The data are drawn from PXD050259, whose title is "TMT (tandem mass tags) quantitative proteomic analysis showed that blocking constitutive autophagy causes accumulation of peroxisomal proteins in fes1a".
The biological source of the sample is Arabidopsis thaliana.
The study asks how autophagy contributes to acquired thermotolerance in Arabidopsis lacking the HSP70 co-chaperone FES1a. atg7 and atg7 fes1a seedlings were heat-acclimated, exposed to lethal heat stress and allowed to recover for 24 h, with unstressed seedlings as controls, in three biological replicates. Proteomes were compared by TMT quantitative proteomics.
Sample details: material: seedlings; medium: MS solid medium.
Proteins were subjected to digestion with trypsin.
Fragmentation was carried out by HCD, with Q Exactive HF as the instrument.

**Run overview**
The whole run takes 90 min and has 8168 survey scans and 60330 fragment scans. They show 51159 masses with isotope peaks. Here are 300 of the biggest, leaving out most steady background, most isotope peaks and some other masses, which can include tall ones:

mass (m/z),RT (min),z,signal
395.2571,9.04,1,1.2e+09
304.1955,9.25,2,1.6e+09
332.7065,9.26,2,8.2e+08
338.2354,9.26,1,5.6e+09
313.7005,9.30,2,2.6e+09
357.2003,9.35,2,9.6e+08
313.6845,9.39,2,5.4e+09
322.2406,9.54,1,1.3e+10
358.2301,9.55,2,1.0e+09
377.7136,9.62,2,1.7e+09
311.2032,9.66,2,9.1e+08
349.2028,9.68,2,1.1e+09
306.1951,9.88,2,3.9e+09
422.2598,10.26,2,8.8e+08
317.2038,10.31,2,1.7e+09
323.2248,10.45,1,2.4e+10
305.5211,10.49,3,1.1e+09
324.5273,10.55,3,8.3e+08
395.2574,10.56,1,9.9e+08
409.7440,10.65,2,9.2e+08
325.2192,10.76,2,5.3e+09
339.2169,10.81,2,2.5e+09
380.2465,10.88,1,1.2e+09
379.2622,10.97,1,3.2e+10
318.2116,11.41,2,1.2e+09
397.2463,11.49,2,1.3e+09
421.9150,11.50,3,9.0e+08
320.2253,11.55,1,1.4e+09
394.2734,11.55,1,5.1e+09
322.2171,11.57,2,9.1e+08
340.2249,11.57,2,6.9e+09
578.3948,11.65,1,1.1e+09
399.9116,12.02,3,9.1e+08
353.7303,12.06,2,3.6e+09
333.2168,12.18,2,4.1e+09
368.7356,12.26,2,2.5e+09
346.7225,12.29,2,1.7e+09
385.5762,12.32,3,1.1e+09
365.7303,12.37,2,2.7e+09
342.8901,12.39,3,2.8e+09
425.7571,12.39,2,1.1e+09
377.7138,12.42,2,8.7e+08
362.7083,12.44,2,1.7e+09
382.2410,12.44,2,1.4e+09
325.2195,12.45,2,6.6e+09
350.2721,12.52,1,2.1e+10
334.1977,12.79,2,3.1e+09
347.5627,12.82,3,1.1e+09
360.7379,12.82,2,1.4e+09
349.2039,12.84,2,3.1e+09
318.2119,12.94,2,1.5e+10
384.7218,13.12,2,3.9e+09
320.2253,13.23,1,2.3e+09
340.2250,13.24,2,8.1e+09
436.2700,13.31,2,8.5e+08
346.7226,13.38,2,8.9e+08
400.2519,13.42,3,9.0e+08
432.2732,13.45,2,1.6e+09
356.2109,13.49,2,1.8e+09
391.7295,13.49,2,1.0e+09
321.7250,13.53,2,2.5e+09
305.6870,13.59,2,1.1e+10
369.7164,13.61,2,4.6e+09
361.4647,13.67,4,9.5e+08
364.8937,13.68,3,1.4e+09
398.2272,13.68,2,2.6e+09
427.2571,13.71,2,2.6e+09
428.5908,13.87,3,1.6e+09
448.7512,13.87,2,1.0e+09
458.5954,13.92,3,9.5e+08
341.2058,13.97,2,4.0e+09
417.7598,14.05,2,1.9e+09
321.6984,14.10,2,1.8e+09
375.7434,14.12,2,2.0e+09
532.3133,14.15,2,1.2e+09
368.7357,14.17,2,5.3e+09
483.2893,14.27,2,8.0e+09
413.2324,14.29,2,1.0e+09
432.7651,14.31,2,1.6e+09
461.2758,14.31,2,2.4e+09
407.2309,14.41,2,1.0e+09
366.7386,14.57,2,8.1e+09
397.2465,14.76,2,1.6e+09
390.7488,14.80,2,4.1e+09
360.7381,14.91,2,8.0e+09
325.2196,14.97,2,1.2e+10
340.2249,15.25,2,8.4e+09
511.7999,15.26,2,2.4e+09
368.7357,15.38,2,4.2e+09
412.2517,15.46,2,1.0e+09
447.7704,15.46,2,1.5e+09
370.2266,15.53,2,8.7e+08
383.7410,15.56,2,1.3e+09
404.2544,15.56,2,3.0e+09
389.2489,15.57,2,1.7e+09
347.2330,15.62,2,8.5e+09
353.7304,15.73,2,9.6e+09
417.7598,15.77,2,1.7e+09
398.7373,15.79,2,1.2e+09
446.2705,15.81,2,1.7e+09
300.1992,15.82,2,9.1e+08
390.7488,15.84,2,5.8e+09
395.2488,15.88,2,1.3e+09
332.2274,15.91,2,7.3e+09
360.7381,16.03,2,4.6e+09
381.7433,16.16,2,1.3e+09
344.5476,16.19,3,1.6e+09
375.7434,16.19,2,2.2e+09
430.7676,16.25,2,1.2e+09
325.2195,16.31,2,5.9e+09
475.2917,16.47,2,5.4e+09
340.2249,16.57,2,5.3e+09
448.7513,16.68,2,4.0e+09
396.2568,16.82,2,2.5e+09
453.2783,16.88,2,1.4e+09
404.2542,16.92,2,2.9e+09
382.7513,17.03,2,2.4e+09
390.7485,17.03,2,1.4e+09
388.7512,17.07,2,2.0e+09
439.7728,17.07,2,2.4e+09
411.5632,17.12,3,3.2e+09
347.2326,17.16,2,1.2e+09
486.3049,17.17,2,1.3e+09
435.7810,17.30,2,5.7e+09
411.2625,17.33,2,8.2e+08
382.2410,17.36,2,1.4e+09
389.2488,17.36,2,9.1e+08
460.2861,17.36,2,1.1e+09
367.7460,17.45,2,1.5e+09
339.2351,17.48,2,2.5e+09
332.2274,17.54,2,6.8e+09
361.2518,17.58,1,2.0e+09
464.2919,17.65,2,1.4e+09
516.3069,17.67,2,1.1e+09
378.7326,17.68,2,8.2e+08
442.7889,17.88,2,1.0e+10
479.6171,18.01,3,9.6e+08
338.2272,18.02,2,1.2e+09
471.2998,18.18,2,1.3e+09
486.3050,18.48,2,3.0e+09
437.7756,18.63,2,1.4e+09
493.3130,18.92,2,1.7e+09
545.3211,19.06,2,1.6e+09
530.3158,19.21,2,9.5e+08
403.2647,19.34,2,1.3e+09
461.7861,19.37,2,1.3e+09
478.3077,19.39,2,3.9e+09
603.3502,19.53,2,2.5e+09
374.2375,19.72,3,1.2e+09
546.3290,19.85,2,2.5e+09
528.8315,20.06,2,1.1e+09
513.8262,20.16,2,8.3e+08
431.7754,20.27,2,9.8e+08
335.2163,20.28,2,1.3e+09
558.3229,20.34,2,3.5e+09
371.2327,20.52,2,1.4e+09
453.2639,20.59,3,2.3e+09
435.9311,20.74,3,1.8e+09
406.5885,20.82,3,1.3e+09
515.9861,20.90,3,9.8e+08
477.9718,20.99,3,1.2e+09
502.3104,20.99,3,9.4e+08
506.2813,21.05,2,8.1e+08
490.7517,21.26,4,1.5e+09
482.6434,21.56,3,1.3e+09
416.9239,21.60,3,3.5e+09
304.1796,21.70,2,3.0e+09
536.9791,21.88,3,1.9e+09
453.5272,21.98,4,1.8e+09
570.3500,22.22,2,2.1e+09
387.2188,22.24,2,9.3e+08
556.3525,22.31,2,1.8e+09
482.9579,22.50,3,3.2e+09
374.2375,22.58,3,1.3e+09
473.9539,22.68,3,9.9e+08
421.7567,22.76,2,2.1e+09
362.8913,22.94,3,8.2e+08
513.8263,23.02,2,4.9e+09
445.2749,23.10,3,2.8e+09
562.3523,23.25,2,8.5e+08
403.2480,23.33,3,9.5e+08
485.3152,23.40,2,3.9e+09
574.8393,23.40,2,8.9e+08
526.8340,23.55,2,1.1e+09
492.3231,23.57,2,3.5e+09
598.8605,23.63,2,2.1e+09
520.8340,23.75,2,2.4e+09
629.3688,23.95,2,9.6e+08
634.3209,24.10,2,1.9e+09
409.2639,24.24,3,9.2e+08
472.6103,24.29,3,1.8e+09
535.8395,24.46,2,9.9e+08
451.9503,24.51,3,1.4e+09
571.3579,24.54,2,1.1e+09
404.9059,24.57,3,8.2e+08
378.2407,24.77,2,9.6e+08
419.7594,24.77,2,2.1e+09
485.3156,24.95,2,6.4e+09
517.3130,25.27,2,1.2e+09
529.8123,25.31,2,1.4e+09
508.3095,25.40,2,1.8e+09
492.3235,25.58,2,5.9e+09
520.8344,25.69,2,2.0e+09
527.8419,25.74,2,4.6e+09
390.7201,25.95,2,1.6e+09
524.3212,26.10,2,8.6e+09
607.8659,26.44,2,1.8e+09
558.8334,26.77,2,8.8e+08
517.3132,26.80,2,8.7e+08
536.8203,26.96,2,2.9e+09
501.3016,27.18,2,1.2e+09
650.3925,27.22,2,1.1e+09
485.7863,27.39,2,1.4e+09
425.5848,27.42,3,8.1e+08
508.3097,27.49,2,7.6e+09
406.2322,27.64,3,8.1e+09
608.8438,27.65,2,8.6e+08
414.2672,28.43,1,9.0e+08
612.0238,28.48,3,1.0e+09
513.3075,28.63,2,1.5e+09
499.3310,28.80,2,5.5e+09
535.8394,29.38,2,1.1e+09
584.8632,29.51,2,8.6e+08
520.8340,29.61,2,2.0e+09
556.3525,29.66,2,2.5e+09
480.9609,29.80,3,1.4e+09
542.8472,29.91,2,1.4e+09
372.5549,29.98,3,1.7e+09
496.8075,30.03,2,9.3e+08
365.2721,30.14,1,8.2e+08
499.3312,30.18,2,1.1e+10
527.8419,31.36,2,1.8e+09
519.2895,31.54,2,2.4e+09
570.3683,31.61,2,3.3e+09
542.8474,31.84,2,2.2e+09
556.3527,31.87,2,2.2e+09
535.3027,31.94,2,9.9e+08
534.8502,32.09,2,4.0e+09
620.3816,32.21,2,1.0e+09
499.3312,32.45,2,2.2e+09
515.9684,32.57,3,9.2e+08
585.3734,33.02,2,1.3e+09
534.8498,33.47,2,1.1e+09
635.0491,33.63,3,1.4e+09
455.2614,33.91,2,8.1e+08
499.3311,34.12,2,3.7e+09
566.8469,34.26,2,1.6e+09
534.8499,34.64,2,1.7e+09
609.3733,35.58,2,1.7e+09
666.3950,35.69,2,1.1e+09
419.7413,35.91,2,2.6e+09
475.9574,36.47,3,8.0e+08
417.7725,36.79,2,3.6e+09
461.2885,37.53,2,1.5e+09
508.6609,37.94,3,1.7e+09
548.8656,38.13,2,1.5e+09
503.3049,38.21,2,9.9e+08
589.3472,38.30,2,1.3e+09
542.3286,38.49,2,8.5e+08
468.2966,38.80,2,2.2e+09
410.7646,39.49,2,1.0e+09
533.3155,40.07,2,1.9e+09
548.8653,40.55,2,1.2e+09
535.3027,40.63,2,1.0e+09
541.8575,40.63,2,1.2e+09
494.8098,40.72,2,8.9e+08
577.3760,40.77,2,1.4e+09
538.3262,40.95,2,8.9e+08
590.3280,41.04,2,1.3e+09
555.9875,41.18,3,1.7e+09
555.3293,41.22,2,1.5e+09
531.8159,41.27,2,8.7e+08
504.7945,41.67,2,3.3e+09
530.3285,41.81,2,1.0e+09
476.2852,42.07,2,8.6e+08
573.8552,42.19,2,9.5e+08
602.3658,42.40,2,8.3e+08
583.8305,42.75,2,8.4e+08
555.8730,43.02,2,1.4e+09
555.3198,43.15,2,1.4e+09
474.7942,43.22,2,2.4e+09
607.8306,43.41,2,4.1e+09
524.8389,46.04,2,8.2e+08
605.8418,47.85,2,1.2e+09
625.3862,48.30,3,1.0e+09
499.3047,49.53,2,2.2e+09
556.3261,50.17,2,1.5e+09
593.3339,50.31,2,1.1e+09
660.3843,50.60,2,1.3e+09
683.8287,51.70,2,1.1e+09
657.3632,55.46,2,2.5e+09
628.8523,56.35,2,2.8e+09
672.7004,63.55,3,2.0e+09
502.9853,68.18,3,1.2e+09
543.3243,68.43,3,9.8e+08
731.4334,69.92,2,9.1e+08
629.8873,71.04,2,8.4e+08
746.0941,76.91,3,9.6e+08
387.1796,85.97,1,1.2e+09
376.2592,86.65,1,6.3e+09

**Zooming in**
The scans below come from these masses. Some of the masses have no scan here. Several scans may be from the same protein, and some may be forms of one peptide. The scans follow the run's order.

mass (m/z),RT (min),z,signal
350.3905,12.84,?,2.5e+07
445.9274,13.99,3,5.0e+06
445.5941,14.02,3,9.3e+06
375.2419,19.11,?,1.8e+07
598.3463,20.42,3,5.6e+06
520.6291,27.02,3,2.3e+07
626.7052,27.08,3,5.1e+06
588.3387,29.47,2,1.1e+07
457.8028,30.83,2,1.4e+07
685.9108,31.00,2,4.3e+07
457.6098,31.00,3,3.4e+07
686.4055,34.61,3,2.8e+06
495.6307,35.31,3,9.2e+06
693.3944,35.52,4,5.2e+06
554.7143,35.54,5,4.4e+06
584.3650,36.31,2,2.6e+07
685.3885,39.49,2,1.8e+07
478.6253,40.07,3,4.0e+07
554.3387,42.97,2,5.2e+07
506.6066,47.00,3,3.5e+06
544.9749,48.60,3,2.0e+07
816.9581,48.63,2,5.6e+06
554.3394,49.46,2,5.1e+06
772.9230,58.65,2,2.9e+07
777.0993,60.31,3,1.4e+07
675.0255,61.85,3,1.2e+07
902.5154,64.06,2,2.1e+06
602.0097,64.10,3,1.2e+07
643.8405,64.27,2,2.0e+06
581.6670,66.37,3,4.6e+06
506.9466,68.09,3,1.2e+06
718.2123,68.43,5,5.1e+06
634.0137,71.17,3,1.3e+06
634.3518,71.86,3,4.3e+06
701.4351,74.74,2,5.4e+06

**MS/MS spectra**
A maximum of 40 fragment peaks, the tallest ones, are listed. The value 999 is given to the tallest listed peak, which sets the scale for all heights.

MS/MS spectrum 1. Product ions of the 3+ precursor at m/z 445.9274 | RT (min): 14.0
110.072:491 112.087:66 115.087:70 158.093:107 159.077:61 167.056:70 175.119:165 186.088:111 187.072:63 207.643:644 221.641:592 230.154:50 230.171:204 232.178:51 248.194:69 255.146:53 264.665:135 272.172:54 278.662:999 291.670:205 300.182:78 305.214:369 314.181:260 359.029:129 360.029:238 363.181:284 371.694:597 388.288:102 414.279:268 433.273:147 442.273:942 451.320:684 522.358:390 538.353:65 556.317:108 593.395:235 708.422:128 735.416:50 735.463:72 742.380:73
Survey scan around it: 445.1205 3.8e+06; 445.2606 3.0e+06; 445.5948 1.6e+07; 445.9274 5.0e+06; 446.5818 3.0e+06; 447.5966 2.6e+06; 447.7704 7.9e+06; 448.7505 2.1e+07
Possible peptides:
1. (tmtpro)-HNADAAK(tmtpro) selected as M+1 - 99%
From: Folate synthesis bifunctional protein, mitochondrial (MitHPPK/DHPS, Q9SZV3)
Fragment ions:
| m/z | ion |
|---|---|
| 451.32 | y1 |
| 522.36 | y2 |
| 593.40 | y3 |
| 708.42 | y4 |
| 442.27 | b1 |
| 221.64 | b1++ |
| 556.32 | b2 |
| 278.66 | b2++ |
| 314.18 | b3++ |
| 742.38 | b4 |
| 371.69 | b4++ |
| 363.18 | b4-NH3++ |
| 414.28 | a1 |
| 158.09 | int. NA-CO |
| 159.08 | int. AD-CO |
| 186.09 | int. NA |
| 187.07 | int. AD |
| 110.07 | imm. H |
| 305.21 | intact tag |

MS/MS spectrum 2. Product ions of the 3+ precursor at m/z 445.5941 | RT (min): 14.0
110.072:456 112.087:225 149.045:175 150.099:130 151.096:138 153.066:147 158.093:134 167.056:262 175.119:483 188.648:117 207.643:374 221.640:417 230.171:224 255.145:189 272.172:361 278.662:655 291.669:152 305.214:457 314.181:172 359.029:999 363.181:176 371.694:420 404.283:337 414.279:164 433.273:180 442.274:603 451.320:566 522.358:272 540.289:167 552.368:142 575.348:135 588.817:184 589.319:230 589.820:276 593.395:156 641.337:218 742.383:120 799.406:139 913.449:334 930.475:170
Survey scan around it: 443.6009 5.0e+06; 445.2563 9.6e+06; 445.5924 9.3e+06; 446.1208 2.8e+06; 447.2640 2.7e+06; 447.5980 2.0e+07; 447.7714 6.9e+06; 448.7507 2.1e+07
Possible peptides:
1. (tmtpro)-HNADAAK(tmtpro) - 99%
From: Folate synthesis bifunctional protein, mitochondrial (MitHPPK/DHPS, Q9SZV3)
Fragment ions:
| m/z | ion |
|---|---|
| 451.32 | y1 |
| 522.36 | y2 |
| 593.40 | y3 |
| 442.27 | b1 |
| 221.64 | b1++ |
| 278.66 | b2++ |
| 314.18 | b3++ |
| 742.38 | b4 |
| 371.69 | b4++ |
| 363.18 | b4-NH3++ |
| 414.28 | a1 |
| 110.07 | imm. H |
| 305.21 | intact tag |

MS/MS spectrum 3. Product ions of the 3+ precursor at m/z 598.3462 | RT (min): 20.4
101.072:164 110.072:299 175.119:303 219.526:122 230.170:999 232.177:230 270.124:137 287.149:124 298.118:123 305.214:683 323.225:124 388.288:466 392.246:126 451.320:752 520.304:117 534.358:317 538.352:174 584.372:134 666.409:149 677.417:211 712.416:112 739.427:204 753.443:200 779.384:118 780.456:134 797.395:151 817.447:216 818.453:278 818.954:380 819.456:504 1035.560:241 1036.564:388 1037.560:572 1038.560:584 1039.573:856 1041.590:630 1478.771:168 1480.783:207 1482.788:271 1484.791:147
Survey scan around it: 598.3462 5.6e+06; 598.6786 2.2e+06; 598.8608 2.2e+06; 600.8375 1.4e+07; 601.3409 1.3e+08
Possible peptides:
1. (tmtpro)-SDK(tmtpro)DSSGGK(tmtpro) - 90%
From: S-adenosyl-L-methionine-dependent methyltransferases superfamily protein (TRM4A, F4JJ52)
Fragment ions:
| m/z | ion |
|---|---|
| 451.32 | y1 |
| 739.43 | y5 |
| 392.25 | b1 |
| 1037.56 | b4-NH3 |
| 305.21 | intact tag |
| 1038.56 | b4-NH3 isotope |

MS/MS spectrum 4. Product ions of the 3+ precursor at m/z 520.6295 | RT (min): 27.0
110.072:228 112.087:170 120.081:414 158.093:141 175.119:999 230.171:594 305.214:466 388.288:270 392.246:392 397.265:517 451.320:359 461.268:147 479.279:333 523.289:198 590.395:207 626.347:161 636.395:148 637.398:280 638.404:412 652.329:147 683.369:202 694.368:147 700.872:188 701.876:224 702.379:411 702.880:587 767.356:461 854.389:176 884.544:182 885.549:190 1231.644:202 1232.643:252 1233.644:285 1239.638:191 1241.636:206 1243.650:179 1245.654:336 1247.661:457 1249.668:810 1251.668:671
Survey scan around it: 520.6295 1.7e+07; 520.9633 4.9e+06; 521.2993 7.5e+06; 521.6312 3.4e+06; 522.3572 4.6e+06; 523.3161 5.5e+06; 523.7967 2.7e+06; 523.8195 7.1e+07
Possible peptides:
1. (tmtpro)-SMEDSVK(tmtpro)R - 99%
From: Ribonuclease J (RNJ, Q84W56)
Fragment ions:
| m/z | ion |
|---|---|
| 175.12 | y1 |
| 397.27 | y4++ |
| 392.25 | b1 |
| 523.29 | b2 |
| 652.33 | b3 |
| 767.36 | b4 |
| 854.39 | b5 |
| 158.09 | y1-NH3 |
| 590.40 | y2-NH3 |
| 112.09 | imm. R-NH3 |
| 305.21 | intact tag |

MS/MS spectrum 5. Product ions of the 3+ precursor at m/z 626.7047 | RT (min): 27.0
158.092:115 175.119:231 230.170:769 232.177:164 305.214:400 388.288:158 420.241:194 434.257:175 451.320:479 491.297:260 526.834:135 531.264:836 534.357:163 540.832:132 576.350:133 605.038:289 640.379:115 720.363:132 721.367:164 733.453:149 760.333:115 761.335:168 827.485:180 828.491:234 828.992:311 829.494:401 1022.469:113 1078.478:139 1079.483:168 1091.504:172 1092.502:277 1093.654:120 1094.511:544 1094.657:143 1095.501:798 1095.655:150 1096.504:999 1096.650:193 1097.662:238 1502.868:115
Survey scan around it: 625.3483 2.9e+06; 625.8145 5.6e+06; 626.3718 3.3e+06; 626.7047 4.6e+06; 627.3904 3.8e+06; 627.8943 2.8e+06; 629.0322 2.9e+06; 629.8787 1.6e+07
Possible peptides:
1. (tmtpro)-DK(tmtpro)EVAQM(ox)K(tmtpro) selected as M+1 - 90%
From: indole-3-glycerol-phosphate synthase (AT9943_LOCUS21613, A0A7G2FGM4)
Fragment ions:
| m/z | ion |
|---|---|
| 451.32 | y1 |
| 420.24 | b1 |
| 491.30 | b3++ |
| 540.83 | b4++ |
| 576.35 | b5++ |
| 640.38 | b6++ |
| 534.36 | y2-CH4SO |
| 733.45 | y4-CH4SO |
| 605.04 | p-CH4SO+++ |
| 305.21 | intact tag |

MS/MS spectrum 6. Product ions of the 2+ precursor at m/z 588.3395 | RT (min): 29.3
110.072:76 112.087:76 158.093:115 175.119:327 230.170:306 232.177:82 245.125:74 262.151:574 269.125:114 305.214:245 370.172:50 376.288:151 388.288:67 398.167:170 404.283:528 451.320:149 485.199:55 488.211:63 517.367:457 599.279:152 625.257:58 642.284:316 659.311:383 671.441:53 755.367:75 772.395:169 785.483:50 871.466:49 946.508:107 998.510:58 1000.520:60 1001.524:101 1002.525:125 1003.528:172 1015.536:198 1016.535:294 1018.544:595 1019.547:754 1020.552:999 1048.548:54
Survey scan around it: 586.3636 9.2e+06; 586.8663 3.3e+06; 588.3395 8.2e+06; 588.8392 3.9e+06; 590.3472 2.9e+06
Possible peptides:
1. (tmtpro)-VIPGNESR - 99%
From: Ribonuclease J (RNJ, Q84W56)
Fragment ions:
| m/z | ion |
|---|---|
| 175.12 | y1 |
| 262.15 | y2 |
| 659.31 | y6 |
| 772.40 | y7 |
| 404.28 | b1 |
| 517.37 | b2 |
| 671.44 | b4 |
| 785.48 | b5 |
| 158.09 | y1-NH3 |
| 245.13 | y2-NH3 |
| 488.21 | y4-NH3 |
| 642.28 | y6-NH3 |
| 755.37 | y7-NH3 |
| 376.29 | a1 |
| 269.13 | int. PGN |
| 398.17 | int. PGNE |
| 485.20 | int. PGNES |
| 112.09 | imm. R-NH3 |
| 305.21 | intact tag |

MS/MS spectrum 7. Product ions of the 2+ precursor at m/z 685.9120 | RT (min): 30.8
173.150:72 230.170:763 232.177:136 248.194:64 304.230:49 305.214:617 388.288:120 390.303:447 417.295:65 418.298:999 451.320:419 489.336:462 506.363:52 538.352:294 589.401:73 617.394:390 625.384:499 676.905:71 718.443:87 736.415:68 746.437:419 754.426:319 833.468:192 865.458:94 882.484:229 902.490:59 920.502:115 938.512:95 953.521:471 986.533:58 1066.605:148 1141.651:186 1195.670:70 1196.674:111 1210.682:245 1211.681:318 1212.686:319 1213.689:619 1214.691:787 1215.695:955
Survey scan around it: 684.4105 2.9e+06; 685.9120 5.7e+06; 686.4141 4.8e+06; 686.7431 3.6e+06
Possible peptides:
1. (tmtpro)-LAQESSK(tmtpro) - 99%
From: Histone H2B.1 (At1g07790, Q9LQQ4) (or a close relative)
Fragment ions:
| m/z | ion |
|---|---|
| 451.32 | y1 |
| 538.35 | y2 |
| 625.38 | y3 |
| 754.43 | y4 |
| 882.48 | y5 |
| 953.52 | y6 |
| 418.30 | b1 |
| 489.34 | b2 |
| 617.39 | b3 |
| 746.44 | b4 |
| 833.47 | b5 |
| 920.50 | b6 |
| 736.42 | y4-H2O |
| 865.46 | y5-NH3 |
| 902.49 | b6-H2O |
| 390.30 | a1 |
| 589.40 | a3 |
| 718.44 | a4 |
| 676.91 | p-H2O++ |
| 305.21 | intact tag |

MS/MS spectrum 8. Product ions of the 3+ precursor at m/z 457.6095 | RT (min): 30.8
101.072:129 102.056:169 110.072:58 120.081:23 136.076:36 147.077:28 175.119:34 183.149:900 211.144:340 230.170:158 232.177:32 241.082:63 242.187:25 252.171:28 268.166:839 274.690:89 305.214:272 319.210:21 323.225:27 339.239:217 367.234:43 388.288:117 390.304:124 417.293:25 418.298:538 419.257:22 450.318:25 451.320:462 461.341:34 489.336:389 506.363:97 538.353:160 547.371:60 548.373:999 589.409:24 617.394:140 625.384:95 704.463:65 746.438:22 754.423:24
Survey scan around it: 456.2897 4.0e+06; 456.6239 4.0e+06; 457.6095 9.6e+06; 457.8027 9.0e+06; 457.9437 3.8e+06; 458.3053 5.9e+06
The same neutral mass as scan 7, at another charge and at about the same time. The peaks in common include that scan's b1, b2, b3, b4, y1, y2, y3 and y4.
Possible peptides:
1. (tmtpro)-LAQESSK(tmtpro) - 99%
From: Histone H2B.1 (At1g07790, Q9LQQ4) (or a close relative)
Fragment ions:
| m/z | ion |
|---|---|
| 451.32 | y1 |
| 538.35 | y2 |
| 625.38 | y3 |
| 754.42 | y4 |
| 418.30 | b1 |
| 489.34 | b2 |
| 617.39 | b3 |
| 746.44 | b4 |
| 390.30 | a1 |
| 461.34 | a2 |
| 101.07 | imm. Q |
| 102.06 | imm. E |
| 305.21 | intact tag |

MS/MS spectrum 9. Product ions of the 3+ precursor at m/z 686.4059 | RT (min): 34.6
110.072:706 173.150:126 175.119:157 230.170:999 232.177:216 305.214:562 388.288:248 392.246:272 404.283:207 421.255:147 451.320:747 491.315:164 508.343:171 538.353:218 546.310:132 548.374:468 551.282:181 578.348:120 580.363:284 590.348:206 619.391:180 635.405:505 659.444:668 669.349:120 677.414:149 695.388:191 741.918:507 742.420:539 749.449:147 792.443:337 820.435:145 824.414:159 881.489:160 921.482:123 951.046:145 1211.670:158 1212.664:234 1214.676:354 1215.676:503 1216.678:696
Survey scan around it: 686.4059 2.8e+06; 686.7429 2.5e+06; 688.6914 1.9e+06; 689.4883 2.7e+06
Possible peptides:
1. (tmtpro)-VADTEPK(tmtpro)AEGK(tmtpro) - 90%
From: Ribonuclease J (RNJ, Q84W56)
Fragment ions:
| m/z | ion |
|---|---|
| 451.32 | y1 |
| 508.34 | y2 |
| 619.39 | y6++ |
| 404.28 | b1 |
| 590.35 | b3 |
| 820.44 | b5 |
| 491.32 | y2-NH3 |
| 792.44 | a5 |
| 305.21 | intact tag |

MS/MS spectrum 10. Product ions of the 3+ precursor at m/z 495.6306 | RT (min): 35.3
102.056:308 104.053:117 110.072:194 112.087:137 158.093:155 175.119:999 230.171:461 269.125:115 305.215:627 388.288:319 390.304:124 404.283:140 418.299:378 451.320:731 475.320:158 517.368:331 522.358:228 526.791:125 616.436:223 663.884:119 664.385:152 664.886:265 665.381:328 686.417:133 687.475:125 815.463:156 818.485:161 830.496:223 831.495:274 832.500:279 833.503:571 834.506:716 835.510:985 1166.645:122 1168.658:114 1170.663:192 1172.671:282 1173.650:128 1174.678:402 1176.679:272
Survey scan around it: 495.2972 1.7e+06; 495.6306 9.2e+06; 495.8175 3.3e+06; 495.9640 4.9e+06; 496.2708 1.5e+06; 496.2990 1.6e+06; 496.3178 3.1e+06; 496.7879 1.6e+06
Possible peptides:
1. (tmtpro)-IREEMAK(tmtpro) - 70%
From: Folate synthesis bifunctional protein, mitochondrial (MitHPPK/DHPS, Q9SZV3) (or a close relative), if the peptide is right
Fragment ions:
| m/z | ion |
|---|---|
| 451.32 | y1 |
| 522.36 | y2 |
| 418.30 | b1 |
| 832.50 | b4 |
| 686.42 | b3-NH3 |
| 815.46 | b4-NH3 |
| 390.30 | a1 |
| 102.06 | imm. E |
| 104.05 | imm. M |
| 112.09 | imm. R-NH3 |
| 305.22 | intact tag |

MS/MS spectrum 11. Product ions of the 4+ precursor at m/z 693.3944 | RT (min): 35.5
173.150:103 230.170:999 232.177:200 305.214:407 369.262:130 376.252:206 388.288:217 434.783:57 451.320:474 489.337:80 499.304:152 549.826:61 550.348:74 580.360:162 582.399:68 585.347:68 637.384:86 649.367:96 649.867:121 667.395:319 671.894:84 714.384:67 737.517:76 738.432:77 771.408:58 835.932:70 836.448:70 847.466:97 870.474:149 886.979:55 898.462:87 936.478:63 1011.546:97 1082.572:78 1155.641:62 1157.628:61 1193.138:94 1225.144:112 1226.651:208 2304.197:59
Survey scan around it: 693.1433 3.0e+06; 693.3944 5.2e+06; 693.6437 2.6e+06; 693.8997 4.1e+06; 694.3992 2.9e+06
Possible peptides:
1. (tmtpro)-K(tmtpro)METAEENEK(tmtpro)SEK(tmtpro) selected as M+1 - 99%
From: Nucleolar protein 56 (At1g56110, A0A178WNA8)
Fragment ions:
| m/z | ion |
|---|---|
| 451.32 | y1 |
| 580.36 | y2 |
| 667.40 | y3 |
| 550.35 | y4++ |
| 671.89 | y6++ |
| 836.45 | y9++ |
| 886.98 | y10++ |
| 737.52 | b1 |
| 369.26 | b1++ |
| 434.78 | b2++ |
| 499.30 | b3++ |
| 549.83 | b4++ |
| 585.35 | b5++ |
| 649.87 | b6++ |
| 714.38 | b7++ |
| 771.41 | b8++ |
| 835.93 | b9++ |
| 305.21 | intact tag |

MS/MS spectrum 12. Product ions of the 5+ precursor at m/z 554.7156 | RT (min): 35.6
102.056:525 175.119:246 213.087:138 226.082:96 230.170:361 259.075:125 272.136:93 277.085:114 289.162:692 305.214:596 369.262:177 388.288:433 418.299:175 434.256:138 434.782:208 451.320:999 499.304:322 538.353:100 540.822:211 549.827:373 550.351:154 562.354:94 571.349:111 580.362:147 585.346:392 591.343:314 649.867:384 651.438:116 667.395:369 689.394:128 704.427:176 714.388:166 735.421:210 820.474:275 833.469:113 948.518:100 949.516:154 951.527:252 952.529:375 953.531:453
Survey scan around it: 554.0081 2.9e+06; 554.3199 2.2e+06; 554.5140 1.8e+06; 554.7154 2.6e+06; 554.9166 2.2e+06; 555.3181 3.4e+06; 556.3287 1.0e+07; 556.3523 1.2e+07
Possible peptides:
1. (tmtpro)-K(tmtpro)METAEENEK(tmtpro)SEK(tmtpro) - 99%
From: Nucleolar protein 56 (At1g56110, A0A178WNA8)
Fragment ions:
| m/z | ion |
|---|---|
| 451.32 | y1 |
| 580.36 | y2 |
| 667.40 | y3 |
| 550.35 | y4++ |
| 369.26 | b1++ |
| 434.78 | b2++ |
| 499.30 | b3++ |
| 549.83 | b4++ |
| 585.35 | b5++ |
| 649.87 | b6++ |
| 714.39 | b7++ |
| 562.35 | y2-H2O |
| 540.82 | b4-H2O++ |
| 102.06 | imm. E |
| 305.21 | intact tag |

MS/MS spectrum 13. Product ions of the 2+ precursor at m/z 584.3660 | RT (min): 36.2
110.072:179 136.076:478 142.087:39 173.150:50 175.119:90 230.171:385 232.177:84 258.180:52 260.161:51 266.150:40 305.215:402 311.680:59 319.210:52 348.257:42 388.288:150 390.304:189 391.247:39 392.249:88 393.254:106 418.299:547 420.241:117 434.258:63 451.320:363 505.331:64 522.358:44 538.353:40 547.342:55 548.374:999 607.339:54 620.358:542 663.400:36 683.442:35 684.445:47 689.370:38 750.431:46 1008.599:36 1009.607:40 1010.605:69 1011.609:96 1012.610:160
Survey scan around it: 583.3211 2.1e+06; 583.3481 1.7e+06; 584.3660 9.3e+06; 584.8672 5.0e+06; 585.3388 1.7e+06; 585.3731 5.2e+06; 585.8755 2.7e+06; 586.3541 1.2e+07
Possible peptides: unassigned

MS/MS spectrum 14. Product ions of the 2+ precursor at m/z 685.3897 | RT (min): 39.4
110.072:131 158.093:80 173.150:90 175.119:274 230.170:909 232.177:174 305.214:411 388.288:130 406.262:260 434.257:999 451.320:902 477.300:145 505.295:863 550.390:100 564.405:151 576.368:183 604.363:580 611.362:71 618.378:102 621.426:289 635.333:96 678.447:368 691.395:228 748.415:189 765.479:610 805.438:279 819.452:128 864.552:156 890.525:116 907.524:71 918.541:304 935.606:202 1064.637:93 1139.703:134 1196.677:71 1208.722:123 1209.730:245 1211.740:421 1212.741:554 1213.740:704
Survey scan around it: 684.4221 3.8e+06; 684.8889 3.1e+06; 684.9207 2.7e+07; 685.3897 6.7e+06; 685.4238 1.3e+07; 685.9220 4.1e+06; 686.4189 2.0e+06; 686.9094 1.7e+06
Possible peptides:
1. (tmtpro)-EALSTTISSR selected as M+1 - 99%
From: Histidine biosynthesis bifunctional protein hisIE, chloroplastic (HISN2, O82768)
Fragment ions:
| m/z | ion |
|---|---|
| 175.12 | y1 |
| 434.26 | b1 |
| 505.30 | b2 |
| 618.38 | b3 |
| 158.09 | y1-NH3 |
| 406.26 | a1 |
| 477.30 | a2 |
| 305.21 | intact tag |

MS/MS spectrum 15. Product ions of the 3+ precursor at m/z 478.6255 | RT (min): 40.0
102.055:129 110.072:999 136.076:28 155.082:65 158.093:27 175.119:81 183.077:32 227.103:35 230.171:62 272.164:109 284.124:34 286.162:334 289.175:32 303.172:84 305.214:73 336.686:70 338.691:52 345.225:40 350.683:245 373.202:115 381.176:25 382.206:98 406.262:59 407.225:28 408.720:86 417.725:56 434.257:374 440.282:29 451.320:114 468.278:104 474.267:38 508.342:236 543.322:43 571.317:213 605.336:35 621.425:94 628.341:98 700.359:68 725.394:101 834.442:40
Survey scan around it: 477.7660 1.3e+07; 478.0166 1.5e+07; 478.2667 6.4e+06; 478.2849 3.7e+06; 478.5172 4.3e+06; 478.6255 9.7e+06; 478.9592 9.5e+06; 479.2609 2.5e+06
Possible peptides:
1. (tmtpro)-EHELLGK(tmtpro) - 99%
From: Ribonuclease J (RNJ, Q84W56)
Fragment ions:
| m/z | ion |
|---|---|
| 451.32 | y1 |
| 508.34 | y2 |
| 621.43 | y3 |
| 434.26 | b1 |
| 571.32 | b2 |
| 286.16 | b2++ |
| 700.36 | b3 |
| 350.68 | b3++ |
| 407.23 | b4++ |
| 406.26 | a1 |
| 543.32 | a2 |
| 102.06 | imm. E |
| 110.07 | imm. H |
| 305.21 | intact tag |
Probably co-isolated: (tmtpro)-YHASAIHVPGPEVAR [z=4] - y1 175.12, y3 345.23, y4 474.27, b2 605.34, y6 628.34, y7 725.39, b5 834.44

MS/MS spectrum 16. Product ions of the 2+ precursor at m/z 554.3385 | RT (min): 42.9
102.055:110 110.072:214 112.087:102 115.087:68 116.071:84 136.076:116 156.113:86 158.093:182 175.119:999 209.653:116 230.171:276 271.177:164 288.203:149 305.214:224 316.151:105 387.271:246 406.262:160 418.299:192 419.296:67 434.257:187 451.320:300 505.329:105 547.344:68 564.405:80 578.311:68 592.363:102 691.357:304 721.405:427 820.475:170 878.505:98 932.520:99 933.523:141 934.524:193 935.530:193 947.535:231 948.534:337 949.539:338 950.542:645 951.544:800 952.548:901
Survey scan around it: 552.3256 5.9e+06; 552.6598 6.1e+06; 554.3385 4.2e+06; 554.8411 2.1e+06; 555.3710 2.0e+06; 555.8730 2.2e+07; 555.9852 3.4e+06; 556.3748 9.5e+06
Possible peptides:
1. (tmtpro)-TVSEVLR - 99%
From: Ribonuclease J (RNJ, Q84W56)
Fragment ions:
| m/z | ion |
|---|---|
| 175.12 | y1 |
| 288.20 | y2 |
| 387.27 | y3 |
| 406.26 | b1 |
| 505.33 | b2 |
| 592.36 | b3 |
| 721.41 | b4 |
| 820.48 | b5 |
| 158.09 | y1-NH3 |
| 271.18 | y2-NH3 |
| 316.15 | int. VSE |
| 102.06 | imm. E |
| 112.09 | imm. R-NH3 |
| 305.21 | intact tag |

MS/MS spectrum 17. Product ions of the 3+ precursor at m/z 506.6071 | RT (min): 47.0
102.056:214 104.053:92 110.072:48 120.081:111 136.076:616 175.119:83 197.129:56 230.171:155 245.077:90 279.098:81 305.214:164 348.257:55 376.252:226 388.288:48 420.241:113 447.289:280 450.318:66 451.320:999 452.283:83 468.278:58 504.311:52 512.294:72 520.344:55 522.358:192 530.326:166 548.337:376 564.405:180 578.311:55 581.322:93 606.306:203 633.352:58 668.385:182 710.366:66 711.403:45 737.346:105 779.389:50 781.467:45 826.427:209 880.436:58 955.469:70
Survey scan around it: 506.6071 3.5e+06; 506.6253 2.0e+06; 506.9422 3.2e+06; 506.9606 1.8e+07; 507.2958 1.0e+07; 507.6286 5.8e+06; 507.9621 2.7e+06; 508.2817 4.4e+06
Possible peptides:
1. (tmtpro)-N(deam)GEMLGVSHLR - 99%
From: Ribonuclease J (RNJ, Q84W56)
Fragment ions:
| m/z | ion |
|---|---|
| 175.12 | y1 |
| 512.29 | y4 |
| 668.39 | y6 |
| 781.47 | y7 |
| 420.24 | b1 |
| 606.31 | b3 |
| 737.35 | b4 |
| 578.31 | a3 |
| 102.06 | imm. E |
| 104.05 | imm. M |
| 110.07 | imm. H |
| 305.21 | intact tag |

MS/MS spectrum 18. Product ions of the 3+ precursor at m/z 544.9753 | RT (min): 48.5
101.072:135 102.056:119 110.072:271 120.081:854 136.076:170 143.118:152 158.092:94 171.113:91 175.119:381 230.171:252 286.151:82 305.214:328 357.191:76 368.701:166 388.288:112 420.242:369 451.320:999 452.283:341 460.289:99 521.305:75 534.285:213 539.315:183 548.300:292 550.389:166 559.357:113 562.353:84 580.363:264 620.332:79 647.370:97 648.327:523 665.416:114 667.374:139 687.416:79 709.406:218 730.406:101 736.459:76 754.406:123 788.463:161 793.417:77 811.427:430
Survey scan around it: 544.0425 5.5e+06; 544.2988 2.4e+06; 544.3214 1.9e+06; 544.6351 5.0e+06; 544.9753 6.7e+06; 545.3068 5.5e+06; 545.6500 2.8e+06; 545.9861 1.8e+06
Possible peptides:
1. (tmtpro)-FSQSGIEEK(tmtpro) - 99%
From: Histidine biosynthesis bifunctional protein hisIE, chloroplastic (HISN2, O82768)
Fragment ions:
| m/z | ion |
|---|---|
| 451.32 | y1 |
| 580.36 | y2 |
| 709.41 | y3 |
| 452.28 | b1 |
| 539.32 | b2 |
| 667.37 | b3 |
| 754.41 | b4 |
| 811.43 | b5 |
| 562.35 | y2-H2O |
| 521.31 | b2-H2O |
| 793.42 | b5-H2O |
| 143.12 | int. GI-CO |
| 171.11 | int. GI |
| 101.07 | imm. Q |
| 102.06 | imm. E |
| 120.08 | imm. F |
| 305.21 | intact tag |

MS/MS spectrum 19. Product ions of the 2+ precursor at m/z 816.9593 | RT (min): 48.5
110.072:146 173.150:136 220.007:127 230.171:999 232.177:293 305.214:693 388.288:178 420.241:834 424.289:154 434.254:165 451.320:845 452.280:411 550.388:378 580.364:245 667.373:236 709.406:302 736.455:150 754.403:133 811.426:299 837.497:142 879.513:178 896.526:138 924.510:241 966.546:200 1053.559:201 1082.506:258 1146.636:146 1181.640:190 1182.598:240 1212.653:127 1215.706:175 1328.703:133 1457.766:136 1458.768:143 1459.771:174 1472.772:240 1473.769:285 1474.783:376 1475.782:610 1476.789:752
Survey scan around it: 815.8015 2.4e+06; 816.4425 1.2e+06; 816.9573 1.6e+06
Same neutral mass as scan 18, at another charge and at about the same time. The peaks in common include that scan's b1, b3, b4, b5, y1, y2 and y3.
Possible peptides:
1. (tmtpro)-FSQSGIEEK(tmtpro) - 99%
From: Histidine biosynthesis bifunctional protein hisIE, chloroplastic (HISN2, O82768)
Fragment ions:
| m/z | ion |
|---|---|
| 451.32 | y1 |
| 580.36 | y2 |
| 709.41 | y3 |
| 879.51 | y5 |
| 966.55 | y6 |
| 1181.64 | y8 |
| 452.28 | b1 |
| 667.37 | b3 |
| 754.40 | b4 |
| 811.43 | b5 |
| 924.51 | b6 |
| 1053.56 | b7 |
| 1182.60 | b8 |
| 424.29 | a1 |
| 305.21 | intact tag |

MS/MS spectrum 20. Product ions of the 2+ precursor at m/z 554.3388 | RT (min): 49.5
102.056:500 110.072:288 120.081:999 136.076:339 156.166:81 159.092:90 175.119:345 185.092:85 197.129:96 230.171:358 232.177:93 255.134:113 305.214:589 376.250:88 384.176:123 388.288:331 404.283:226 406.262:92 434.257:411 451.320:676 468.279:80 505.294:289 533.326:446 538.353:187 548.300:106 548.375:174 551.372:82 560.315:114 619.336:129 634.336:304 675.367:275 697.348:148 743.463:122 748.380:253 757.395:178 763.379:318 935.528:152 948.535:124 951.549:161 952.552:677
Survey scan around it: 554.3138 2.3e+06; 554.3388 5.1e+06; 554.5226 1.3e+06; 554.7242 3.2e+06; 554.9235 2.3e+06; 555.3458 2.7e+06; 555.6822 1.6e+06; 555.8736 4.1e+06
Possible peptides: not identified

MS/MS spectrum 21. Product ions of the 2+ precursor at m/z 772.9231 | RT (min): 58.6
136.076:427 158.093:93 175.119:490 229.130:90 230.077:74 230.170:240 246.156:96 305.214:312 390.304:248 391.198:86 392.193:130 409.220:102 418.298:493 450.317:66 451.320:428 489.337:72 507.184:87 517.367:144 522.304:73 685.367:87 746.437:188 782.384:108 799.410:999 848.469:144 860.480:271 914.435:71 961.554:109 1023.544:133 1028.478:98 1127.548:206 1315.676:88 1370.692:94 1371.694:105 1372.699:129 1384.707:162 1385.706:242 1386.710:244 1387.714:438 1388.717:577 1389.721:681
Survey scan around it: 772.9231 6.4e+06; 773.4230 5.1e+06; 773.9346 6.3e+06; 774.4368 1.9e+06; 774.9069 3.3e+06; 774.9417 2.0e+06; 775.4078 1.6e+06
Possible peptides:
1. (tmtpro)-IVNDNYLYAR - 99%
From: Nucleolar protein 56 (At1g56110, A0A178WNA8)
Fragment ions:
| m/z | ion |
|---|---|
| 175.12 | y1 |
| 246.16 | y2 |
| 409.22 | y3 |
| 522.30 | y4 |
| 685.37 | y5 |
| 799.41 | y6 |
| 914.44 | y7 |
| 1028.48 | y8 |
| 1127.55 | y9 |
| 418.30 | b1 |
| 517.37 | b2 |
| 746.44 | b4 |
| 860.48 | b5 |
| 1023.54 | b6 |
| 158.09 | y1-NH3 |
| 229.13 | y2-NH3 |
| 392.19 | y3-NH3 |
| 782.38 | y6-NH3 |
| 390.30 | a1 |
| 230.08 | int. ND |
| 391.20 | int. NYL |
| 507.18 | int. NDNY |
| 136.08 | imm. Y |
| 305.21 | intact tag |

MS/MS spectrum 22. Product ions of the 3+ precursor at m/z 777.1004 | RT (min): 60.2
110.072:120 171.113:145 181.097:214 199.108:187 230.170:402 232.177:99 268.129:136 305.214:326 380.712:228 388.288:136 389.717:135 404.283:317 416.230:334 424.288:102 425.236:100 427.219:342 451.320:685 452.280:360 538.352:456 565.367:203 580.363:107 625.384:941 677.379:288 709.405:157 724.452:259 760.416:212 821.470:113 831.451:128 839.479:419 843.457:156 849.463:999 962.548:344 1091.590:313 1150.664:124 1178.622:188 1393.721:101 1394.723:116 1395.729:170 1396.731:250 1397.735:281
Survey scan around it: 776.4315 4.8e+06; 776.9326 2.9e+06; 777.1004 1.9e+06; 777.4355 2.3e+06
Possible peptides:
1. (tmtpro)-VSGETAIESPTIDVSSK(tmtpro) selected as M+1 - 99%
From: UDP-D-apiose/UDP-D-xylose synthase 2 (AXS2, Q9SGE0)
Fragment ions:
| m/z | ion |
|---|---|
| 451.32 | y1 |
| 538.35 | y2 |
| 625.38 | y3 |
| 724.45 | y4 |
| 839.48 | y5 |
| 1150.66 | y8 |
| 404.28 | b1 |
| 677.38 | b4 |
| 849.46 | b6 |
| 962.55 | b7 |
| 1091.59 | b8 |
| 1178.62 | b9 |
| 821.47 | y5-H2O |
| 760.42 | b5-H2O |
| 831.45 | b6-H2O |
| 171.11 | int. PT-CO |
| 181.10 | int. PT-H2O |
| 199.11 | int. PT |
| 427.22 | int. IESP |
| 305.21 | intact tag |

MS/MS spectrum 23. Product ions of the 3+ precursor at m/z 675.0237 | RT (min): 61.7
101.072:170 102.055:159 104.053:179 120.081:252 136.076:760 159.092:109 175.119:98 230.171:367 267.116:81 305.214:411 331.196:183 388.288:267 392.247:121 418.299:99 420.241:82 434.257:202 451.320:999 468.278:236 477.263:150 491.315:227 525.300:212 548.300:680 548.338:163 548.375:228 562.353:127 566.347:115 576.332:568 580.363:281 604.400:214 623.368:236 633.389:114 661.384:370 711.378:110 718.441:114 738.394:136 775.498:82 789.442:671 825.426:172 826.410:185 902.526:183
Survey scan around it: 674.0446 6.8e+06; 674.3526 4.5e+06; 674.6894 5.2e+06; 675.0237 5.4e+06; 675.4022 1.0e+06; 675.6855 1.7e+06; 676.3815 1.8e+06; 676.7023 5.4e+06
Possible peptides:
1. (tmtpro)-ENLQLMYSDGDK(tmtpro) selected as M+2 - 99%
From: Ribonuclease J (RNJ, Q84W56)
Fragment ions:
| m/z | ion |
|---|---|
| 451.32 | y1 |
| 566.35 | y2 |
| 623.37 | y3 |
| 738.39 | y4 |
| 825.43 | y5 |
| 434.26 | b1 |
| 548.30 | b2 |
| 661.38 | b3 |
| 789.44 | b4 |
| 902.53 | b5 |
| 548.34 | y2-H2O |
| 633.39 | a3 |
| 101.07 | imm. Q |
| 102.06 | imm. E |
| 104.05 | imm. M |
| 136.08 | imm. Y |
| 305.21 | intact tag |

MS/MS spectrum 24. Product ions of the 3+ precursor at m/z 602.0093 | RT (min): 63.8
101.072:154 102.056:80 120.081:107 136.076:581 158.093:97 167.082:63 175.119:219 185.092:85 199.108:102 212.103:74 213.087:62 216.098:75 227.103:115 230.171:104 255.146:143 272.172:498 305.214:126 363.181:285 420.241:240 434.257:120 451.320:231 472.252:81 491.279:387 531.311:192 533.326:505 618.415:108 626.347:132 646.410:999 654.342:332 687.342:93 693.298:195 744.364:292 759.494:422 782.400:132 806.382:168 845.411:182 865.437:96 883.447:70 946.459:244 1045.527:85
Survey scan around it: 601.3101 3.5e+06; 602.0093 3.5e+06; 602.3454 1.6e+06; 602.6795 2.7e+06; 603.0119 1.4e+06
Possible peptides:
1. (tmtpro)-DLLIVTTGSQAEPR - 99%
From: Ribonuclease J (RNJ, Q84W56)
Fragment ions:
| m/z | ion |
|---|---|
| 175.12 | y1 |
| 272.17 | y2 |
| 472.25 | y4 |
| 687.34 | y6 |
| 744.36 | y7 |
| 845.41 | y8 |
| 946.46 | y9 |
| 1045.53 | y10 |
| 420.24 | b1 |
| 533.33 | b2 |
| 646.41 | b3 |
| 759.49 | b4 |
| 158.09 | y1-NH3 |
| 255.15 | y2-NH3 |
| 618.42 | a3 |
| 199.11 | int. EP-CO |
| 216.10 | int. SQ |
| 227.10 | int. EP |
| 101.07 | imm. Q |
| 102.06 | imm. E |
| 305.21 | intact tag |

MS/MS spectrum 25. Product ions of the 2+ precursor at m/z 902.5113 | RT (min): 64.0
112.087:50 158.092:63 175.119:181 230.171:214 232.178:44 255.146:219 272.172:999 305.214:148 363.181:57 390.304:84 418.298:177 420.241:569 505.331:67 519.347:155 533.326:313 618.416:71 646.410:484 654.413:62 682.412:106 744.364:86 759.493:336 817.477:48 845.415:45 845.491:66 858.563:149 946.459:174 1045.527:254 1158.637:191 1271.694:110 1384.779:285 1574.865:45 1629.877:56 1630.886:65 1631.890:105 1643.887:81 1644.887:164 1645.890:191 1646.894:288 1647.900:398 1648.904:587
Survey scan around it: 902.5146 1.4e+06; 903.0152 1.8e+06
The same neutral mass as scan 24, at another charge and at about the same time. The peaks in common include that scan's b3, b4, y1, y2, y7, y8, y9 and y10.
Possible peptides:
1. (tmtpro)-DLLIVTTGSQAEPR - 99%
From: Ribonuclease J (RNJ, Q84W56)
Fragment ions:
| m/z | ion |
|---|---|
| 175.12 | y1 |
| 272.17 | y2 |
| 744.36 | y7 |
| 845.42 | y8 |
| 946.46 | y9 |
| 1045.53 | y10 |
| 1271.69 | y12 |
| 1384.78 | y13 |
| 420.24 | b1 |
| 533.33 | b2 |
| 646.41 | b3 |
| 759.49 | b4 |
| 858.56 | b5 |
| 158.09 | y1-NH3 |
| 255.15 | y2-NH3 |
| 505.33 | a2 |
| 618.42 | a3 |
| 112.09 | imm. R-NH3 |
| 305.21 | intact tag |

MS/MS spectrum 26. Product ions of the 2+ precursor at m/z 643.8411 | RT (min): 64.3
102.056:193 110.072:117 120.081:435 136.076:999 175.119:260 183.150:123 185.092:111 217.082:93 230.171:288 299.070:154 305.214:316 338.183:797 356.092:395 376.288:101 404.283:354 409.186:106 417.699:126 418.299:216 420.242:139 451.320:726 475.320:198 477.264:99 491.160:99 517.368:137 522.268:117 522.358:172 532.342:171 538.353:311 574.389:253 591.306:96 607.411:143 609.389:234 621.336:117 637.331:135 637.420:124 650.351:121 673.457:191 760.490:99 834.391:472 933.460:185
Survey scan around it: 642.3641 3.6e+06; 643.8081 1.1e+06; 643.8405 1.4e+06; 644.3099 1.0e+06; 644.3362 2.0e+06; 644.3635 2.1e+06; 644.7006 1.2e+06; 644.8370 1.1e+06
Possible peptides:
1. (tmtpro)-VMDLADYR - 40%
From: Nucleolar protein 56 (At1g56110, A0A178WNA8), if the peptide is right
Fragment ions:
| m/z | ion |
|---|---|
| 175.12 | y1 |
| 338.18 | y2 |
| 637.33 | y5 |
| 404.28 | b1 |
| 650.35 | b3 |
| 376.29 | a1 |
| 136.08 | imm. Y |
| 305.21 | intact tag |

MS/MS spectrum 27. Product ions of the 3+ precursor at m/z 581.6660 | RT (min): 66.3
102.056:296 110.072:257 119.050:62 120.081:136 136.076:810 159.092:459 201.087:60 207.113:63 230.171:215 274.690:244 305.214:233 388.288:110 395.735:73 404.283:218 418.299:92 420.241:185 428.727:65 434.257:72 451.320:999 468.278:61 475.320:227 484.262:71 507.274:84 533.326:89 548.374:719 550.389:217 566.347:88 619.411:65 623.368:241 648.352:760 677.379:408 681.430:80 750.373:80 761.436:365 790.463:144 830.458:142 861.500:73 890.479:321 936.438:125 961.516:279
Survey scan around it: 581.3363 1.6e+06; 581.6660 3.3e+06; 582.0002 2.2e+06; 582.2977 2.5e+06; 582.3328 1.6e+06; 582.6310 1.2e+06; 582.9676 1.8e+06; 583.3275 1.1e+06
Possible peptides:
1. (tmtpro)-VEDIEAYAPK(tmtpro) - 99%
From: Ribonuclease J (RNJ, Q84W56)
Fragment ions:
| m/z | ion |
|---|---|
| 451.32 | y1 |
| 548.37 | y2 |
| 274.69 | y2++ |
| 619.41 | y3 |
| 404.28 | b1 |
| 533.33 | b2 |
| 648.35 | b3 |
| 761.44 | b4 |
| 890.48 | b5 |
| 961.52 | b6 |
| 201.09 | int. EA |
| 102.06 | imm. E |
| 136.08 | imm. Y |
| 305.21 | intact tag |

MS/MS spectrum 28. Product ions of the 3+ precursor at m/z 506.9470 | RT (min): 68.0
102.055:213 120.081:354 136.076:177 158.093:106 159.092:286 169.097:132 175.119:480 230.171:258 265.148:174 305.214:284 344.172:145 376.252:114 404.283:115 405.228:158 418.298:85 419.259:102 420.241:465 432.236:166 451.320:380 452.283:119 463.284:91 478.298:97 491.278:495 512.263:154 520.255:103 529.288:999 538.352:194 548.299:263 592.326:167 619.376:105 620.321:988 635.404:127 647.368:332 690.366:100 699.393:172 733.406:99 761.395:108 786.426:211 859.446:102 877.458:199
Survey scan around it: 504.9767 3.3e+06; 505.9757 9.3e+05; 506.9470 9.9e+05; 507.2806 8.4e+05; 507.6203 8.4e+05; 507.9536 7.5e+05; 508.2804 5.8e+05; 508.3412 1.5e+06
Possible peptides:
1. (tmtpro)-DAELSGIPAWR - 99%
From: Folate synthesis bifunctional protein, mitochondrial (MitHPPK/DHPS, Q9SZV3)
Fragment ions:
| m/z | ion |
|---|---|
| 175.12 | y1 |
| 432.24 | y3 |
| 529.29 | y4 |
| 265.15 | y4++ |
| 699.39 | y6 |
| 786.43 | y7 |
| 420.24 | b1 |
| 491.28 | b2 |
| 620.32 | b3 |
| 733.41 | b4 |
| 877.46 | b6 |
| 158.09 | y1-NH3 |
| 344.17 | y2-NH3 |
| 512.26 | y4-NH3 |
| 859.45 | b6-H2O |
| 463.28 | a2 |
| 592.33 | a3 |
| 169.10 | int. PA |
| 102.06 | imm. E |
| 159.09 | imm. W |
| 305.21 | intact tag |

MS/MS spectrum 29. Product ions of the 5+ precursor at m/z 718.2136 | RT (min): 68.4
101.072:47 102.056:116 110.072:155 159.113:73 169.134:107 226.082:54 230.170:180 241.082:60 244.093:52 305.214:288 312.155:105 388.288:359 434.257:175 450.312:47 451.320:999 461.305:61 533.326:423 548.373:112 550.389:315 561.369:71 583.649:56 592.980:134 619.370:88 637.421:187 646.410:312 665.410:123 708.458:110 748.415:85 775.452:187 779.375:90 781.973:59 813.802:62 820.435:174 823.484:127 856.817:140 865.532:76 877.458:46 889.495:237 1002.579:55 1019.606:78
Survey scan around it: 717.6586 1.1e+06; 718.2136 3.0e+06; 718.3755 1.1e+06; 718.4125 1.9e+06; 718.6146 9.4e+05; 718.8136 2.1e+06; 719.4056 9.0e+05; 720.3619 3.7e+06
Possible peptides:
1. (tmtpro)-EVIENLK(tmtpro)QEEEGK(tmtpro)EPVDASVK(tmtpro) - 99%
From: Nucleolar protein 56 (At1g56110, A0A178WNA8)
Fragment ions:
| m/z | ion |
|---|---|
| 451.32 | y1 |
| 550.39 | y2 |
| 637.42 | y3 |
| 708.46 | y4 |
| 823.48 | y5 |
| 1019.61 | y7 |
| 434.26 | b1 |
| 533.33 | b2 |
| 646.41 | b3 |
| 775.45 | b4 |
| 889.50 | b5 |
| 1002.58 | b6 |
| 781.97 | b8++ |
| 813.80 | b13+++ |
| 856.82 | b14+++ |
| 226.08 | int. EN-H2O |
| 244.09 | int. EN |
| 312.16 | int. PVD |
| 561.37 | int. K(tmtpro)Q |
| 619.37 | int. EGK(tmtpro) |
| 748.42 | int. EEGK(tmtpro) |
| 101.07 | imm. Q |
| 102.06 | imm. E |
| 305.21 | intact tag |

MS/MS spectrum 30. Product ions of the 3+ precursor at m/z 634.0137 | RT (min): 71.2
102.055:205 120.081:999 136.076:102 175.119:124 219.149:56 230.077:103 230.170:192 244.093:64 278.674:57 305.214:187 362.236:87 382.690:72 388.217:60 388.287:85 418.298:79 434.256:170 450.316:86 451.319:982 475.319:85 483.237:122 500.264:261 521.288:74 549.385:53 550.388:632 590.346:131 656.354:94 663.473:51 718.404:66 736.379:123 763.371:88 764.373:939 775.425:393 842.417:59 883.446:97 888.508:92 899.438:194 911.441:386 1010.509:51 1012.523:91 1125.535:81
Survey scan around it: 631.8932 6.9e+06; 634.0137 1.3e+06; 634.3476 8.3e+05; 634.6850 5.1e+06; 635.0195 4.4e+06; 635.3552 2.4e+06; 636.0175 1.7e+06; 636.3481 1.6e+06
Possible peptides:
1. (tmtpro)-GLDQGILGGEGVPPMR - 99%
From: Photosynthetic NDH subunit of lumenal location 4, chloroplastic (PNSL4, Q9SCY3)
Fragment ions:
| m/z | ion |
|---|---|
| 175.12 | y1 |
| 500.26 | y4 |
| 656.35 | y6 |
| 842.42 | y8 |
| 899.44 | y9 |
| 1012.52 | y10 |
| 362.24 | b1 |
| 475.32 | b2 |
| 590.35 | b3 |
| 718.40 | b4 |
| 775.43 | b5 |
| 888.51 | b6 |
| 483.24 | y4-NH3 |
| 244.09 | int. GGE |
| 102.06 | imm. E |
| 305.21 | intact tag |
Probably co-isolated: (tmtpro)-ESNEFVDNLVK(tmtpro) [z=3] - y1 451.32, b2 521.29, y2 550.39, y3 663.47, b4 764.37, b5 911.44, b6 1010.51, b7 1125.54

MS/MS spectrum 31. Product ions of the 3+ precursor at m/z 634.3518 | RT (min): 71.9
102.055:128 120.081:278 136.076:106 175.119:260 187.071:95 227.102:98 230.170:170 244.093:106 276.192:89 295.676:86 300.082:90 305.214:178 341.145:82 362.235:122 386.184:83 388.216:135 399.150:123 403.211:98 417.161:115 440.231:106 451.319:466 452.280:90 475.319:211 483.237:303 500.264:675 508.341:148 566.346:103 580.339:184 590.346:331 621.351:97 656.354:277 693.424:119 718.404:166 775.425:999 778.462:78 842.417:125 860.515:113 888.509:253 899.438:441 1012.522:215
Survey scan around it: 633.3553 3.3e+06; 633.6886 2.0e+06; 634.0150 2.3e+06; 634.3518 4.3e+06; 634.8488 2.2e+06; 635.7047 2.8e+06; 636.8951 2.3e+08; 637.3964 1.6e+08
Possible peptides:
1. (tmtpro)-GLDQGILGGEGVPPMR selected as M+1 - 99%
From: Photosynthetic NDH subunit of lumenal location 4, chloroplastic (PNSL4, Q9SCY3)
Fragment ions:
| m/z | ion |
|---|---|
| 175.12 | y1 |
| 403.21 | y3 |
| 500.26 | y4 |
| 656.35 | y6 |
| 842.42 | y8 |
| 899.44 | y9 |
| 1012.52 | y10 |
| 362.24 | b1 |
| 475.32 | b2 |
| 590.35 | b3 |
| 718.40 | b4 |
| 775.43 | b5 |
| 888.51 | b6 |
| 386.18 | y3-NH3 |
| 483.24 | y4-NH3 |
| 860.52 | a6 |
| 187.07 | int. GE |
| 244.09 | int. DQ |
| 102.06 | imm. E |
| 305.21 | intact tag |

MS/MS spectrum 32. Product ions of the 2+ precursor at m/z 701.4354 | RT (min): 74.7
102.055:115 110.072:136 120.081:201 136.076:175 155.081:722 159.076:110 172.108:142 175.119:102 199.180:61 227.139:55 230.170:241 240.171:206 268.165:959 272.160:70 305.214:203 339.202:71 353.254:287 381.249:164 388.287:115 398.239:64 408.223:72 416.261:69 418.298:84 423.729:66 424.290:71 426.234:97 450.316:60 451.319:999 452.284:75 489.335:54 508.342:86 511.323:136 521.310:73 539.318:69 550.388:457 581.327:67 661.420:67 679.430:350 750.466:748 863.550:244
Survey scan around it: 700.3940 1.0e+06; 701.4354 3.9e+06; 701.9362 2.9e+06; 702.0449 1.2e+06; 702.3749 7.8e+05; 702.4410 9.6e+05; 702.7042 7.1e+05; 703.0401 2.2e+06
Possible peptides:
1. TGLPGLIAEVK(tmtpro) - 99%
From: indole-3-glycerol-phosphate synthase (AT9943_LOCUS21613, A0A7G2FGM4)
Fragment ions:
| m/z | ion |
|---|---|
| 451.32 | y1 |
| 550.39 | y2 |
| 679.43 | y3 |
| 750.47 | y4 |
| 863.55 | y5 |
| 159.08 | b2 |
| 272.16 | b3 |
| 426.23 | b5 |
| 539.32 | b6 |
| 661.42 | y3-H2O |
| 408.22 | b5-H2O |
| 521.31 | b6-H2O |
| 398.24 | a5 |
| 511.32 | a6 |
| 155.08 | int. PG |
| 268.17 | int. GLP |
| 381.25 | int. LPGL |
| 452.28 | int. PGLIA |
| 581.33 | int. PGLIAE |
| 102.06 | imm. E |
| 305.21 | intact tag |

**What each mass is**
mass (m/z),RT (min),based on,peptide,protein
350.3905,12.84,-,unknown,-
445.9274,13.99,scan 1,(tmtpro)-HNADAAK(tmtpro) selected as M+1,MitHPPK/DHPS
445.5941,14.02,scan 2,(tmtpro)-HNADAAK(tmtpro),MitHPPK/DHPS
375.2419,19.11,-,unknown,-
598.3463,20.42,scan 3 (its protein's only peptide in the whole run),(tmtpro)-SDK(tmtpro)DSSGGK(tmtpro),TRM4A (rests on one peptide)
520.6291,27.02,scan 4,(tmtpro)-SMEDSVK(tmtpro)R,RNJ
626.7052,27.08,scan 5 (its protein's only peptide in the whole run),(tmtpro)-DK(tmtpro)EVAQM(ox)K(tmtpro) selected as M+1,indole-3-glycerol-phosphate synthase (A0A7G2FGM4) (rests on one peptide)
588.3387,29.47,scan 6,(tmtpro)-VIPGNESR,RNJ
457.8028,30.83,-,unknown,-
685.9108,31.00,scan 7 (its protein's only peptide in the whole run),(tmtpro)-LAQESSK(tmtpro),At1g07790 (or a close relative) (rests on one peptide)
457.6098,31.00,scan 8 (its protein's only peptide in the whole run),(tmtpro)-LAQESSK(tmtpro),At1g07790 (or a close relative) (rests on one peptide)
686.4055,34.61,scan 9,(tmtpro)-VADTEPK(tmtpro)AEGK(tmtpro),RNJ
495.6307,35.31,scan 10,(tmtpro)-IREEMAK(tmtpro) (uncertain),"MitHPPK/DHPS (or a close relative), if the peptide is right"
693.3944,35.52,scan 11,(tmtpro)-K(tmtpro)METAEENEK(tmtpro)SEK(tmtpro) selected as M+1,Nucleolar protein 56 (A0A178WNA8)
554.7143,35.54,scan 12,(tmtpro)-K(tmtpro)METAEENEK(tmtpro)SEK(tmtpro),Nucleolar protein 56 (A0A178WNA8)
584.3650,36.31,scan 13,unknown,-
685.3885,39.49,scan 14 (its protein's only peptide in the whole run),(tmtpro)-EALSTTISSR selected as M+1,HISN2 (rests on one peptide)
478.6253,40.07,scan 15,(tmtpro)-EHELLGK(tmtpro),RNJ
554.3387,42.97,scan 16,(tmtpro)-TVSEVLR,RNJ
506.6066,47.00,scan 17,(tmtpro)-N(deam)GEMLGVSHLR,RNJ
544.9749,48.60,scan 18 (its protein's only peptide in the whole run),(tmtpro)-FSQSGIEEK(tmtpro),HISN2 (rests on one peptide)
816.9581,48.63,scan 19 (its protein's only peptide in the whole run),(tmtpro)-FSQSGIEEK(tmtpro),HISN2 (rests on one peptide)
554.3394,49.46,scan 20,unknown,-
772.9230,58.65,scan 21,(tmtpro)-IVNDNYLYAR,Nucleolar protein 56 (A0A178WNA8)
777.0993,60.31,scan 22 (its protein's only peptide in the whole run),(tmtpro)-VSGETAIESPTIDVSSK(tmtpro) selected as M+1,AXS2 (rests on one peptide)
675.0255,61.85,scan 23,(tmtpro)-ENLQLMYSDGDK(tmtpro) selected as M+2,RNJ
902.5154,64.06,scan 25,(tmtpro)-DLLIVTTGSQAEPR,RNJ
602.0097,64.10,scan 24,(tmtpro)-DLLIVTTGSQAEPR,RNJ
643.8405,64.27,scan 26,(tmtpro)-VMDLADYR (only a guess),"Nucleolar protein 56 (A0A178WNA8), if the peptide is right"
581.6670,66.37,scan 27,(tmtpro)-VEDIEAYAPK(tmtpro),RNJ
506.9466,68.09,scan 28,(tmtpro)-DAELSGIPAWR,MitHPPK/DHPS
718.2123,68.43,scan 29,(tmtpro)-EVIENLK(tmtpro)QEEEGK(tmtpro)EPVDASVK(tmtpro),Nucleolar protein 56 (A0A178WNA8)
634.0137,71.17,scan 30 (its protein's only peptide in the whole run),(tmtpro)-GLDQGILGGEGVPPMR,PNSL4 (rests on one peptide)
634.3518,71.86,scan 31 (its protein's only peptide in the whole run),(tmtpro)-GLDQGILGGEGVPPMR selected as M+1,PNSL4 (rests on one peptide)
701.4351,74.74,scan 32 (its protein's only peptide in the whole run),TGLPGLIAEVK(tmtpro),indole-3-glycerol-phosphate synthase (A0A7G2FGM4) (rests on one peptide)

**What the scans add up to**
- Scans 1, 2 and 28: 2 peptides of Folate synthesis bifunctional protein, mitochondrial (MitHPPK/DHPS, Q9SZV3). These scans cover residues 435-445 and 535-541 of its 554 residues. Scan 10 may belong here too.
- Scans 4, 6, 9, 15, 16, 17, 23, 24, 25 and 27: 9 peptides of Ribonuclease J (RNJ, Q84W56). These scans cover residues 89-96, 386-409, 437-444, 502-508, 520-530, 545-556, 639-645 and 782-792 of its 911 residues.
- Scans 5 and 32: 2 peptides of indole-3-glycerol-phosphate synthase (AT9943_LOCUS21613, A0A7G2FGM4). These scans cover residues 221-228 and 260-270 of its 482 residues.
- Scans 11, 12, 21 and 29: 3 peptides of Nucleolar protein 56 (At1g56110, A0A178WNA8). These scans cover residues 206-215, 426-446 and 479-491 of its 522 residues. Scan 26 may belong here too.
- Scans 14, 18 and 19: 2 peptides of Histidine biosynthesis bifunctional protein hisIE, chloroplastic (HISN2, O82768). These scans cover residues 88-97 and 268-276 of its 281 residues.